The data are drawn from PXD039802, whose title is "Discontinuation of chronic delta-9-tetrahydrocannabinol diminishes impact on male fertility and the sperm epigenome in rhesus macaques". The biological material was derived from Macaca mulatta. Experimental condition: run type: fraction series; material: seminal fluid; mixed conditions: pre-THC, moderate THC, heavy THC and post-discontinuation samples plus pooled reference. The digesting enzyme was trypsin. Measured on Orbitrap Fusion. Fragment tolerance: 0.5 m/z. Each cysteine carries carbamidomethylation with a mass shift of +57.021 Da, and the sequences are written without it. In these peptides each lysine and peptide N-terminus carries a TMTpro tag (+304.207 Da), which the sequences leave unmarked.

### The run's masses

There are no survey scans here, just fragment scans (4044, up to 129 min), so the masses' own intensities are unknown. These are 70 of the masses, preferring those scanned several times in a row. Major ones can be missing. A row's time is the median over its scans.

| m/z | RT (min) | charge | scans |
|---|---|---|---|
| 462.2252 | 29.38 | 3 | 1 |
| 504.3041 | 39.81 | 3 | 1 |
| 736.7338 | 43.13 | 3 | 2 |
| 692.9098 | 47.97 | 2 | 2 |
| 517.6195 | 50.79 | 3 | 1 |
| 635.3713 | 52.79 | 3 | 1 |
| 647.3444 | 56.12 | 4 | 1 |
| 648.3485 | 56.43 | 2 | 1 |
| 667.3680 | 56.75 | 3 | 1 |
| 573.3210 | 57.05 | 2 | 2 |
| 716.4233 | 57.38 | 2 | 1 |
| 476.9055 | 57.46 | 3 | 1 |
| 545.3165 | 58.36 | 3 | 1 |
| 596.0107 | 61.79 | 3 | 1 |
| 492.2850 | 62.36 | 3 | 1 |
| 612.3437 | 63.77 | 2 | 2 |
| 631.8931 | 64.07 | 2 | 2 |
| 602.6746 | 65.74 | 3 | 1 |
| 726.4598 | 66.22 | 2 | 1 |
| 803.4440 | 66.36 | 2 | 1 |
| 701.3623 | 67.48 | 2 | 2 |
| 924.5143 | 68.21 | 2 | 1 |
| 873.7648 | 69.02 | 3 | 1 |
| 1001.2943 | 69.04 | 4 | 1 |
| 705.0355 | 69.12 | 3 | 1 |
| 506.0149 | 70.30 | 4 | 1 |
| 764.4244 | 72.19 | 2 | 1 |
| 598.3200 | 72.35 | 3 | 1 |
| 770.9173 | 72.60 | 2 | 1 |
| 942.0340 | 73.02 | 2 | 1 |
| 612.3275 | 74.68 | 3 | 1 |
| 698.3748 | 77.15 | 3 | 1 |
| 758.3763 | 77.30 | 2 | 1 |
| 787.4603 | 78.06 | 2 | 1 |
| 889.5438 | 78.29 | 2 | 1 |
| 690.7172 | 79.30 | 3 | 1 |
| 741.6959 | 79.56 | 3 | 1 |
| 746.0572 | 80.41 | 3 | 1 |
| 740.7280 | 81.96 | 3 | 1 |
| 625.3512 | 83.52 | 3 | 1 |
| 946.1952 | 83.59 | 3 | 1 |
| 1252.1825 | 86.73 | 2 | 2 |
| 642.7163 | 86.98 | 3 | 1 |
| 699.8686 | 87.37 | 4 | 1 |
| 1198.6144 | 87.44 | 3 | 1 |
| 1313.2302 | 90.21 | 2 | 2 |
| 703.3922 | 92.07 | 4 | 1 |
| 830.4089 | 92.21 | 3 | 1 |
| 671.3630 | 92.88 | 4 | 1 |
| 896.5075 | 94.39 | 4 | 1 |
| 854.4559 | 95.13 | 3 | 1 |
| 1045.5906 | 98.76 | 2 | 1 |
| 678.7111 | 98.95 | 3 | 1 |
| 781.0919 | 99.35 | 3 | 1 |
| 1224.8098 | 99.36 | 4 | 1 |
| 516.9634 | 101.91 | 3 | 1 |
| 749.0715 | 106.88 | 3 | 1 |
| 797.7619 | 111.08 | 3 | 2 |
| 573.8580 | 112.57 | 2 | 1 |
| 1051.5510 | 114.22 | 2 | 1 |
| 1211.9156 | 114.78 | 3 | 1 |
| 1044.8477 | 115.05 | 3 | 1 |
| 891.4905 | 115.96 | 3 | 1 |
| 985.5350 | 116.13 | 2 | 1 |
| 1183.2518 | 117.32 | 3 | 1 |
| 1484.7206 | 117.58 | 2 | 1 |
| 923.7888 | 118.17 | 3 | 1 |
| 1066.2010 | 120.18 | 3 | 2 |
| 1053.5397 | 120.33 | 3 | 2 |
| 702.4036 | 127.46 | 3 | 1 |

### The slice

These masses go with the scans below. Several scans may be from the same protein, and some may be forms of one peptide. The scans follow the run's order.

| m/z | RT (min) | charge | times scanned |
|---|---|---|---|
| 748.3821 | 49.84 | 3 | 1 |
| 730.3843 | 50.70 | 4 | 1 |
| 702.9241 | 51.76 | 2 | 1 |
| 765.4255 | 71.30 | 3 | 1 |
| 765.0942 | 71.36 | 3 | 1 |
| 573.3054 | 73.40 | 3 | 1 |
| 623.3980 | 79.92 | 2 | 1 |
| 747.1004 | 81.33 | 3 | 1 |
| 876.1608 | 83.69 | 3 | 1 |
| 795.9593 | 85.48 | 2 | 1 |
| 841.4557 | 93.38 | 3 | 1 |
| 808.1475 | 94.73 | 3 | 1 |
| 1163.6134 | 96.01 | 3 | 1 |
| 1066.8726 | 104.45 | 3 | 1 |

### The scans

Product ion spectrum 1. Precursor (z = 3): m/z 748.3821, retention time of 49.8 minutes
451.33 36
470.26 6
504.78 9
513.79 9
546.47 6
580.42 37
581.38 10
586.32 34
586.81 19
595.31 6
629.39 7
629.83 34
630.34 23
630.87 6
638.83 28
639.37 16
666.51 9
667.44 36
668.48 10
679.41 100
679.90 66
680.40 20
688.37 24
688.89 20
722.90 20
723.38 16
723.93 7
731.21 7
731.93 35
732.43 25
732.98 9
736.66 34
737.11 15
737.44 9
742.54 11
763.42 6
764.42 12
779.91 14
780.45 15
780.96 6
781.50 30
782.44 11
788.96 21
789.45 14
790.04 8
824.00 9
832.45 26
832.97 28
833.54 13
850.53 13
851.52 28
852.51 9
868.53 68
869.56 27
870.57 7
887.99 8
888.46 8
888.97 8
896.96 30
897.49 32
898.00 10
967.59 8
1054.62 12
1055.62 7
Leading candidate: HYGYNSYSVSNSEK
Confidence in the match: 0.99
Other possibilities: none
Source protein: Cathepsin B (CTSB, A0A5F7ZQG5)
What each peak is: 451.33 = y(1) | 470.26 = b(5)++ | 513.79 = b(6)++ | 580.42 = y(2) | 581.38 = y(2) 13C | 586.32 = b(7)-H2O++ | 595.31 = b(7)++ | 629.83 = b(8)-H2O++ | 638.83 = b(8)++ | 667.44 = y(3) | 668.48 = y(3) 13C | 679.41 = b(9)-H2O++ | 688.37 = b(9)++ | 722.90 = b(10)-H2O++ | 731.93 = b(10)++ | 742.54 = precursor-H2O+++ | 763.42 = y(4)-H2O | 764.42 = y(4)-NH3 | 781.50 = y(4) | 782.44 = y(4) 13C | 788.96 = b(11)++ | 832.45 = b(12)++ | 850.53 = y(5)-H2O | 851.52 = y(5)-NH3 | 852.51 = y(5)-NH3 13C | 868.53 = y(5) | 869.56 = y(5) 13C | 887.99 = b(13)-H2O++ | 896.96 = b(13)++ | 967.59 = y(6) | 1054.62 = y(7) | 1055.62 = y(7) 13C

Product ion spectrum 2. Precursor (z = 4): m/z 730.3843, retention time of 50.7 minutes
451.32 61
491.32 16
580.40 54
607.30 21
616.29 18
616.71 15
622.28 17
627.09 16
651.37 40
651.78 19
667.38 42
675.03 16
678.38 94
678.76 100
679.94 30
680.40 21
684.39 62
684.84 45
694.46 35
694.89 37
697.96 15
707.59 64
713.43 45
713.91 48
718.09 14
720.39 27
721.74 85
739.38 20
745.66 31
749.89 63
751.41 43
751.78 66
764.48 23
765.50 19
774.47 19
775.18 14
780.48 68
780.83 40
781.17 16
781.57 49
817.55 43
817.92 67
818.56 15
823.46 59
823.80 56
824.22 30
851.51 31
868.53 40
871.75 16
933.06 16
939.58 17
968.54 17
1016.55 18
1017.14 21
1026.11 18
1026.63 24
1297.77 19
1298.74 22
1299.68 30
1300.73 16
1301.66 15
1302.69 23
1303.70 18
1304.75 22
Compared with scan 1, this peptide measures about 675.38 Da heavier. Shared peaks include scan 1's y(1), y(2), y(3) and y(5). Shifted by that mass, divided by the ion's charge: that scan's b(6)++ to 851.51 (b(9)++ here), b(7)++ to 933.06 (b(10)++ here), b(9)++ to 1026.11 (b(12)++ here).
Leading candidate: QDKHYGYNSYSVSNSEK
Confidence in the match: 0.99
Other possibilities: none
Source protein: Cathepsin B (CTSB, A0A5F7ZQG5)
What each peak is: 451.32 = y(1) | 580.40 = y(2) | 651.37 = b(11)+++ | 667.38 = y(3) | 684.39 = b(12)+++ | 713.43 = b(13)+++ | 764.48 = y(4)-NH3 | 780.48 = b(15)+++ | 851.51 = b(9)++ | 868.53 = y(5) | 933.06 = b(10)++ | 1017.14 = b(12)-H2O++ | 1026.11 = b(12)++ | 1304.75 = y(9)

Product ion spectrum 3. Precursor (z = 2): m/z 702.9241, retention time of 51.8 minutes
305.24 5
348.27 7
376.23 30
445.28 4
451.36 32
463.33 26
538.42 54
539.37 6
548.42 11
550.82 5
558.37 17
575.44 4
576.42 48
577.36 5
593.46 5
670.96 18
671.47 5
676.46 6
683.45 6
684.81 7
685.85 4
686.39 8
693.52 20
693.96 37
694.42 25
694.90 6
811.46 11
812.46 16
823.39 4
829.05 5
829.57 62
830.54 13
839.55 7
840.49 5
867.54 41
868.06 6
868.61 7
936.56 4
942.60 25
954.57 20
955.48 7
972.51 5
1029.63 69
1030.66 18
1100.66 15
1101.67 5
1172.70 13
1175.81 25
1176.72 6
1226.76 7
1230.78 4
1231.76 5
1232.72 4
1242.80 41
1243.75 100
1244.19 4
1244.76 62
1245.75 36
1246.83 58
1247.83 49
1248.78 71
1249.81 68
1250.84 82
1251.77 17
Leading candidate: ASIQYSK
Confidence in the match: 0.98
Other possibilities: none
Source protein: ADP-ribosyl cyclase/cyclic ADP-ribose hydrolase (BST1, F6QEZ3)
What each peak is: 348.27 = a(1) | 376.23 = b(1) | 445.28 = b(2)-H2O | 451.36 = y(1) | 463.33 = b(2) | 538.42 = y(2) | 539.37 = y(2) 13C | 548.42 = a(3) | 558.37 = b(3)-H2O | 576.42 = b(3) | 577.36 = b(3) 13C | 676.46 = a(4) | 683.45 = y(3)-H2O | 686.39 = b(4)-H2O | 693.96 = precursor-H2O++ | 811.46 = y(4)-H2O | 812.46 = y(4)-NH3 | 829.57 = y(4) | 830.54 = y(4) 13C | 839.55 = a(5) | 867.54 = b(5) | 936.56 = b(6)-H2O | 942.60 = y(5) | 954.57 = b(6) | 955.48 = b(6) 13C | 1029.63 = y(6) | 1030.66 = y(6) 13C

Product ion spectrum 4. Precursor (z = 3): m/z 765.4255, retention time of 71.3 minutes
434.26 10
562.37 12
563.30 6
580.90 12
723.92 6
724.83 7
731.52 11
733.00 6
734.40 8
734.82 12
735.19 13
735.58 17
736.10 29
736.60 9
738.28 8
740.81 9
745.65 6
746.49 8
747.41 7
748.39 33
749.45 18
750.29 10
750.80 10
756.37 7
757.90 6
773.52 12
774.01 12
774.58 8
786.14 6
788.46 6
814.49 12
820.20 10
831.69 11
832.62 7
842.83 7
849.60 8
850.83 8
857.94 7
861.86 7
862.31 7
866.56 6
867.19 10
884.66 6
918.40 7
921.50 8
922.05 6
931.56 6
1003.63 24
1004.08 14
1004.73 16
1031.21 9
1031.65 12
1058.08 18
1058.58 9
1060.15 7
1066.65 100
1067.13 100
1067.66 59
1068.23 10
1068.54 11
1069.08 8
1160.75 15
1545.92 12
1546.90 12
Leading candidate: EQWPQCPTIKEIR selected as M+1
Confidence in the match: 0.85
Other possibilities: none
Source protein: Cathepsin B (CTSB, A0A5F7ZQG5)
What each peak is: 434.26 = b(1) | 562.37 = b(2) | 580.90 = y(7)++ | 724.83 = y(9)++ | 731.52 = b(3)-NH3 | 748.39 = b(3) | 749.45 = b(3) 13C | 773.52 = y(10)++ | 831.69 = y(4)-H2O | 849.60 = y(4) | 866.56 = y(11)++ | 921.50 = y(12)-H2O++ | 1003.63 = b(11)++ | 1060.15 = b(12)++ | 1160.75 = y(7) | 1545.92 = y(10) | 1546.90 = y(10) 13C

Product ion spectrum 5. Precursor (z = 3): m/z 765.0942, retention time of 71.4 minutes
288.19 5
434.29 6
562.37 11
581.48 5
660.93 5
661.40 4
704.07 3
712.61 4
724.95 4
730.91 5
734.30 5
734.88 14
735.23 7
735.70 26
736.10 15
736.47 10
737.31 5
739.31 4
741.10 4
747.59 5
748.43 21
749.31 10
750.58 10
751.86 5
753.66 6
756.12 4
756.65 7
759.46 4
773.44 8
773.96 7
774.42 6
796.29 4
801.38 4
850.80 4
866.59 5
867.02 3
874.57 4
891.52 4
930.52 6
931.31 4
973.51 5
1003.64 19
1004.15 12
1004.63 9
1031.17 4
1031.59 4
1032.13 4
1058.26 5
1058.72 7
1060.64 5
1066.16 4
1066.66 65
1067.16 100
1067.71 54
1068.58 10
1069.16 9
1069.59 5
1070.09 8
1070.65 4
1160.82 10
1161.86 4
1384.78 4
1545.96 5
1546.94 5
Leading candidate: EQWPQCPTIKEIR
Confidence in the match: 0.90
Other possibilities: none
Source protein: Cathepsin B (CTSB, A0A5F7ZQG5)
What each peak is: 288.19 = y(2) | 434.29 = b(1) | 562.37 = b(2) | 660.93 = y(8)++ | 724.95 = y(9)++ | 748.43 = b(3) | 749.31 = b(3) 13C | 773.44 = y(10)++ | 866.59 = y(11)++ | 973.51 = b(5) | 1003.64 = b(11)++ | 1160.82 = y(7) | 1161.86 = y(7) 13C | 1545.96 = y(10) | 1546.94 = y(10) 13C

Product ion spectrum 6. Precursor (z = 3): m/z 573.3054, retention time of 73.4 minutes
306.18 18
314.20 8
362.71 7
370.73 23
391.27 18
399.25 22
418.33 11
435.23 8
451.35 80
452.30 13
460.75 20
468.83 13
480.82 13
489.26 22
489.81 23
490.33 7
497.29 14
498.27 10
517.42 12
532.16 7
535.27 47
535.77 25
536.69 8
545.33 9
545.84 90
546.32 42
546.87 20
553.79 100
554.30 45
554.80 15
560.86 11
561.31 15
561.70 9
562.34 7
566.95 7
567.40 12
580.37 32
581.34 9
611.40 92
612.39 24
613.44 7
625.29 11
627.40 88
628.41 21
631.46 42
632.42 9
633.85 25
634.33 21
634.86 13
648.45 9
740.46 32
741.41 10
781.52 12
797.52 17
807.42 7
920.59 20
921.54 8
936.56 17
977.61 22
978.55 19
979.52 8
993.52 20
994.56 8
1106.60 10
Leading candidate: VCDNGSGLCK
Confidence in the match: 0.90
Other possibilities: none
Source protein: a variant or close relative of Actin, cytoplasmic 1 (ACTG1, F6TII3)
What each peak is: 306.18 = y(2)++ | 362.71 = y(3)++ | 391.27 = y(4)++ | 435.23 = y(5)++ | 451.35 = y(1) | 452.30 = y(1) 13C | 545.33 = b(8)-H2O++ | 546.32 = b(2)-H2O | 554.30 = b(8)++ | 567.40 = precursor-H2O+++ | 611.40 = y(2) | 612.39 = y(2) 13C | 625.29 = b(9)-H2O++ | 634.33 = b(9)++ | 781.52 = y(4)

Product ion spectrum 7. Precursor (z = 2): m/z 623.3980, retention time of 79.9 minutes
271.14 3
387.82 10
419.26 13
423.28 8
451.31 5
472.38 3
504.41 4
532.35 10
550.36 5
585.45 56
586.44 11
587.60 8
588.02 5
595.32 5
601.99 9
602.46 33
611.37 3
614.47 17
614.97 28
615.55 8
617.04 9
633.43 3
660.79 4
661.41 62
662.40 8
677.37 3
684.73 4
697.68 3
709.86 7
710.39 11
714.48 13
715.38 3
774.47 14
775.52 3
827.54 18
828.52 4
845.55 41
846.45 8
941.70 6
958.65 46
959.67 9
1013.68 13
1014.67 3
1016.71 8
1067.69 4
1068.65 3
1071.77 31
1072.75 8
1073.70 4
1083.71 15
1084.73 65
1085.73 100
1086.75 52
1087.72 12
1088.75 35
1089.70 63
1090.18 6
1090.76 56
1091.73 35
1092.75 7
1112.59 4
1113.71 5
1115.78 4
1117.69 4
Leading candidate: NIELAIIR
Confidence in the match: 0.99
Other possibilities: none
Source protein: Proteasome subunit alpha type (EGK_09595, G7NKI2)
What each peak is: 271.14 = y(2)-NH3 | 419.26 = b(1) | 472.38 = y(4) | 504.41 = a(2) | 532.35 = b(2) | 585.45 = y(5) | 586.44 = y(5) 13C | 614.47 = precursor-H2O++ | 633.43 = a(3) | 661.41 = b(3) | 662.40 = b(3) 13C | 714.48 = y(6) | 715.38 = y(6) 13C | 774.47 = b(4) | 775.52 = b(4) 13C | 827.54 = y(7) | 845.55 = b(5) | 846.45 = b(5) 13C | 941.70 = b(6)-NH3 | 958.65 = b(6) | 959.67 = b(6) 13C | 1071.77 = b(7) | 1072.75 = b(7) 13C

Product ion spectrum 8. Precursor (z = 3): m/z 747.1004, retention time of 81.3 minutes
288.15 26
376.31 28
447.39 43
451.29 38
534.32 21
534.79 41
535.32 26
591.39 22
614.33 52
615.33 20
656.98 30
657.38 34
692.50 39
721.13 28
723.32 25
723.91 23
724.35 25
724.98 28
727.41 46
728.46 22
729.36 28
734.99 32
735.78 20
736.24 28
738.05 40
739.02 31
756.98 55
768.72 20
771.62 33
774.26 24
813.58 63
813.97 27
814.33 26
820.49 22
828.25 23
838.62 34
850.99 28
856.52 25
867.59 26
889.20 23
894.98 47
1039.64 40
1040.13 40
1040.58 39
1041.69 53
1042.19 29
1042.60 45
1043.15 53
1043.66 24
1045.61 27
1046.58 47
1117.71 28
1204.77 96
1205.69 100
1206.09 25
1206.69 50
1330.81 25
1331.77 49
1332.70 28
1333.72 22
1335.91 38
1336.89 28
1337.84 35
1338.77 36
Leading candidate: SEKDIMAEIYK
Confidence in the match: 0.99
Other possibilities: none
Source protein: Cathepsin B (CTSB, A0A5F7ZQG5)
What each peak is: 451.29 = y(1) | 534.79 = b(4)++ | 591.39 = b(5)++ | 614.33 = y(2) | 615.33 = y(2) 13C | 656.98 = b(6)++ | 692.50 = b(7)++ | 727.41 = y(3) | 728.46 = y(3) 13C | 756.98 = b(8)++ | 813.58 = b(9)++ | 850.99 = y(9)-H2O++ | 856.52 = y(4) | 894.98 = b(10)++

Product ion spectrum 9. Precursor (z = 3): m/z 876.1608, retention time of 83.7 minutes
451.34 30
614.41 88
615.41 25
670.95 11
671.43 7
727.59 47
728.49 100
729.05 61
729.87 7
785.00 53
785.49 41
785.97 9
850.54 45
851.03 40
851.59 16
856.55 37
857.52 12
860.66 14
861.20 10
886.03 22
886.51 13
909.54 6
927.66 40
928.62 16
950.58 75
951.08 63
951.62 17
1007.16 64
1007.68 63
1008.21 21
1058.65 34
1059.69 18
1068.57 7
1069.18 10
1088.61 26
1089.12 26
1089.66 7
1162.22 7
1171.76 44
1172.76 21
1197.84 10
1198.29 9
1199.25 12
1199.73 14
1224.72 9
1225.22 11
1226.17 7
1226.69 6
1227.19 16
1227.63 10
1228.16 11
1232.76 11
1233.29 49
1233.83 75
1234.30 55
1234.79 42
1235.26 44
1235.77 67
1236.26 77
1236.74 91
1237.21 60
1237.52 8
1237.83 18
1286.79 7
Compared with scan 8, this peptide measures about 387.18 Da heavier. The peaks in common include that scan's y(1), y(2), y(3) and y(4). Shifted by that mass, divided by the ion's charge: that scan's b(4)++ to 728.49 (b(8)++ here), b(5)++ to 785.00 (b(9)++ here), b(6)++ to 850.54 (b(10)++ here), b(7)++ to 886.03 (b(11)++ here), b(8)++ to 950.58 (b(12)++ here).
Leading candidate: SVSNSEKDIMAEIYK
Confidence in the match: 0.99
Other possibilities: none
Source protein: Cathepsin B (CTSB, A0A5F7ZQG5)
What each peak is: 451.34 = y(1) | 614.41 = y(2) | 615.41 = y(2) 13C | 670.95 = b(7)++ | 727.59 = y(3) | 728.49 = b(8)++ | 785.00 = b(9)++ | 850.54 = b(10)++ | 856.55 = y(4) | 857.52 = y(4) 13C | 886.03 = b(11)++ | 909.54 = y(5)-H2O | 927.66 = y(5) | 928.62 = y(5) 13C | 950.58 = b(12)++ | 1007.16 = b(13)++ | 1058.65 = y(6) | 1059.69 = y(6) 13C | 1068.57 = y(13)++ | 1088.61 = b(14)++ | 1171.76 = y(7) | 1172.76 = y(7) 13C | 1286.79 = y(8)

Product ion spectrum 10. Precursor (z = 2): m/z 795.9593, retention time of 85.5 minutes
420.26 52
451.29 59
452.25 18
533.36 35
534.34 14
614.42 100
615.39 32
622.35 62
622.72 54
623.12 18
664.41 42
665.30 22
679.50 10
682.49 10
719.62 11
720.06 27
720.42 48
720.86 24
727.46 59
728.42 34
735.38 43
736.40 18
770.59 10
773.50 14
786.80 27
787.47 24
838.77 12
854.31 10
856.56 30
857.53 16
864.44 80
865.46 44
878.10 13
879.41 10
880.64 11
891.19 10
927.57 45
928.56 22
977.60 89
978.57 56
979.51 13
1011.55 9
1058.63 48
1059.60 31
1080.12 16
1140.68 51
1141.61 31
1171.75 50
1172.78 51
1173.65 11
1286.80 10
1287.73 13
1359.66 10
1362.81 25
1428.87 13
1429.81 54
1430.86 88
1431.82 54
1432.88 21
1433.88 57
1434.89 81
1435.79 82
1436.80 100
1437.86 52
Compared with scan 8, this peptide measures about 648.38 Da lighter. The peaks in common include that scan's y(1), y(2), y(3) and y(4).
Leading candidate: DIMAEIYK
Confidence in the match: 0.99
Other possibilities: none
Source protein: Cathepsin B (CTSB, A0A5F7ZQG5)
What each peak is: 420.26 = b(1) | 451.29 = y(1) | 452.25 = y(1) 13C | 533.36 = b(2) | 534.34 = b(2) 13C | 614.42 = y(2) | 615.39 = y(2) 13C | 664.41 = b(3) | 665.30 = b(3) 13C | 727.46 = y(3) | 728.42 = y(3) 13C | 735.38 = b(4) | 736.40 = b(4) 13C | 786.80 = precursor-H2O++ | 856.56 = y(4) | 857.53 = y(4) 13C | 864.44 = b(5) | 865.46 = b(5) 13C | 927.57 = y(5) | 928.56 = y(5) 13C | 977.60 = b(6) | 978.57 = b(6) 13C | 1058.63 = y(6) | 1059.60 = y(6) 13C | 1140.68 = b(7) | 1141.61 = b(7) 13C | 1171.75 = y(7)

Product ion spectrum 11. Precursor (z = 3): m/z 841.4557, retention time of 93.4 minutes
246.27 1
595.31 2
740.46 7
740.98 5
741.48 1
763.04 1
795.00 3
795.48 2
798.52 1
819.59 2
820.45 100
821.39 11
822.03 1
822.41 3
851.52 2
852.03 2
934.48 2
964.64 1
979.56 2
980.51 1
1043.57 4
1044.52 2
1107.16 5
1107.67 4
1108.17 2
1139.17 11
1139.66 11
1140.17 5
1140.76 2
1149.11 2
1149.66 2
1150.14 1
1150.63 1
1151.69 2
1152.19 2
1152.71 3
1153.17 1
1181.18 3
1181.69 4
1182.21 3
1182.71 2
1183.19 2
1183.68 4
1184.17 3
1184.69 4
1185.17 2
Leading candidate: VM(ox)FTEDLKLPESFDAR
Confidence in the match: 0.90
Other possibilities: none
Source protein: Cathepsin B (CTSB, A0A5F7ZQG5)
What each peak is: 595.31 = y(5) | 740.46 = y(10)++ | 795.00 = b(8)++ | 851.52 = b(9)++ | 934.48 = y(8) | 1043.57 = b(6) | 1044.52 = b(6) 13C | 1139.17 = b(14)++

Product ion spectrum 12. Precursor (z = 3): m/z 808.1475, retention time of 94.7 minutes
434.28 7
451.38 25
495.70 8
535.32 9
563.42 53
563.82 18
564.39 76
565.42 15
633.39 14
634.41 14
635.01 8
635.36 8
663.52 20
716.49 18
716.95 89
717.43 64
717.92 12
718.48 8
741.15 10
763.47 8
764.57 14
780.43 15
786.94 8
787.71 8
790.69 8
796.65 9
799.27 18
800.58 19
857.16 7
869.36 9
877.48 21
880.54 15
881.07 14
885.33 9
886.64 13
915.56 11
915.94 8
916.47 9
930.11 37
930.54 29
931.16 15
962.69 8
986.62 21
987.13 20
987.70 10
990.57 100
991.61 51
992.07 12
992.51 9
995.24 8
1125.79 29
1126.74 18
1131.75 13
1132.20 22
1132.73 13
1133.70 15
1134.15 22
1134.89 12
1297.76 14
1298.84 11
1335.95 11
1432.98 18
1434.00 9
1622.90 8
Leading candidate: ETVENLPPLPLDHVLK
Confidence in the match: 0.99
Other possibilities: none
Source protein: Solute carrier family 38 member 10 (SLC38A10, F7FG35)
What each peak is: 434.28 = b(1) | 451.38 = y(1) | 535.32 = b(2) | 563.42 = y(7)++ | 564.39 = y(2) | 565.42 = y(2) 13C | 634.41 = b(3) | 663.52 = y(3) | 716.95 = y(10)++ | 763.47 = b(4) | 764.57 = y(11)-H2O++ | 800.58 = y(4) | 877.48 = b(5) | 880.54 = b(13)++ | 915.56 = y(5) | 930.11 = b(14)++ | 990.57 = b(6) | 991.61 = b(6) 13C | 995.24 = y(15)++ | 1125.79 = y(7) | 1126.74 = y(7) 13C | 1297.76 = b(9) | 1298.84 = b(9) 13C | 1335.95 = y(9) | 1432.98 = y(10) | 1434.00 = y(10) 13C | 1622.90 = b(12)

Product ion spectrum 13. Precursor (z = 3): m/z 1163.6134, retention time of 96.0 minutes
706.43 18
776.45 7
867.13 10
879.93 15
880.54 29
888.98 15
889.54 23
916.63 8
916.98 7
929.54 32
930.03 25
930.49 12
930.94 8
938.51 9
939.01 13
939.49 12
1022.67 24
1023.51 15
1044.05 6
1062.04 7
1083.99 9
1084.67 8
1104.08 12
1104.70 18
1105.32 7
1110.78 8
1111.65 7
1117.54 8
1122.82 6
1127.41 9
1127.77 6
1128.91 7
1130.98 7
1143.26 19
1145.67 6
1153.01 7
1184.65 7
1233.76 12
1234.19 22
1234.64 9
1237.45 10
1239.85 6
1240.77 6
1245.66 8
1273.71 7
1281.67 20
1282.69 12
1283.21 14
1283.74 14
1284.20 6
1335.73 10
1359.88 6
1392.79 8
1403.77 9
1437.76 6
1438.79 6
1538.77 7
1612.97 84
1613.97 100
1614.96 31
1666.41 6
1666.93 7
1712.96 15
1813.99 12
Leading candidate: unknown

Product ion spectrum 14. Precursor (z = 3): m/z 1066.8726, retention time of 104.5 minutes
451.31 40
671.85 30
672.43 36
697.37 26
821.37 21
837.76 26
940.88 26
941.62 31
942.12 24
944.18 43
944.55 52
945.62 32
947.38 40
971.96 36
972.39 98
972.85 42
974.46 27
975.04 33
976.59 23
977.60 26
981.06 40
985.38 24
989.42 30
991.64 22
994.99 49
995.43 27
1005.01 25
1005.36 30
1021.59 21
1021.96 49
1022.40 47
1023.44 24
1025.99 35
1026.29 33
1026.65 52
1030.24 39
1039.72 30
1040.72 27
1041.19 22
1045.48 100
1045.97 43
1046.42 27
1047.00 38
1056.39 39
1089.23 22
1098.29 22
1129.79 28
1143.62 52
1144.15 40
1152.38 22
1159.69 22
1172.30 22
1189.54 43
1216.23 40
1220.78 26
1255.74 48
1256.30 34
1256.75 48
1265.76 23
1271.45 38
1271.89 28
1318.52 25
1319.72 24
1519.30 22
Leading candidate: IEIWVMHEIGGPNVESCGEGTM(ox)K selected as M+1
Confidence in the match: 0.65
Other possibilities: none
Source protein: ADP-ribosyl cyclase/cyclic ADP-ribose hydrolase (BST1, F6QEZ3), if the peptide is right
What each peak is: 451.31 = y(1) | 671.85 = b(8)++ | 940.88 = b(14)++ | 1005.36 = b(15)++ | 1039.72 = b(16)-H2O++ | 1189.54 = y(8) | 1318.52 = y(9)

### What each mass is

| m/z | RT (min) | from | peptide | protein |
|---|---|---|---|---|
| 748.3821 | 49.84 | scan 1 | HYGYNSYSVSNSEK | CTSB |
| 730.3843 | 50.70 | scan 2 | QDKHYGYNSYSVSNSEK | CTSB |
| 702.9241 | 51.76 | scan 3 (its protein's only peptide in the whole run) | ASIQYSK | BST1 (rests on one peptide) |
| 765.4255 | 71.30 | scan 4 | EQWPQCPTIKEIR selected as M+1 | CTSB |
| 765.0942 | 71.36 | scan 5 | EQWPQCPTIKEIR | CTSB |
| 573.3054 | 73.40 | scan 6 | VCDNGSGLCK | a variant or close relative of ACTG1 |
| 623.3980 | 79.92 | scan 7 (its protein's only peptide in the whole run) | NIELAIIR | Proteasome subunit alpha type (G7NKI2) (rests on one peptide) |
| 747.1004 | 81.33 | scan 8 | SEKDIMAEIYK | CTSB |
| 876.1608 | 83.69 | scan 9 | SVSNSEKDIMAEIYK | CTSB |
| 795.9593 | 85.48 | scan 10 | DIMAEIYK | CTSB |
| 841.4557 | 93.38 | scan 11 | VM(ox)FTEDLKLPESFDAR | CTSB |
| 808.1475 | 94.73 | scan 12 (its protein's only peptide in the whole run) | ETVENLPPLPLDHVLK | SLC38A10 (rests on one peptide) |
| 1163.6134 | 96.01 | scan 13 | unassigned | - |
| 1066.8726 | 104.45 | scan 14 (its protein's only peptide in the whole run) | IEIWVMHEIGGPNVESCGEGTM(ox)K selected as M+1 (uncertain) | BST1, if the peptide is right (rests on one peptide) |

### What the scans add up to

- Scans 1, 2, 4, 5, 8, 9, 10 and 11: 7 peptides of Cathepsin B (CTSB, A0A5F7ZQG5). These scans cover residues 72-100 and 221-245 of its 453 residues.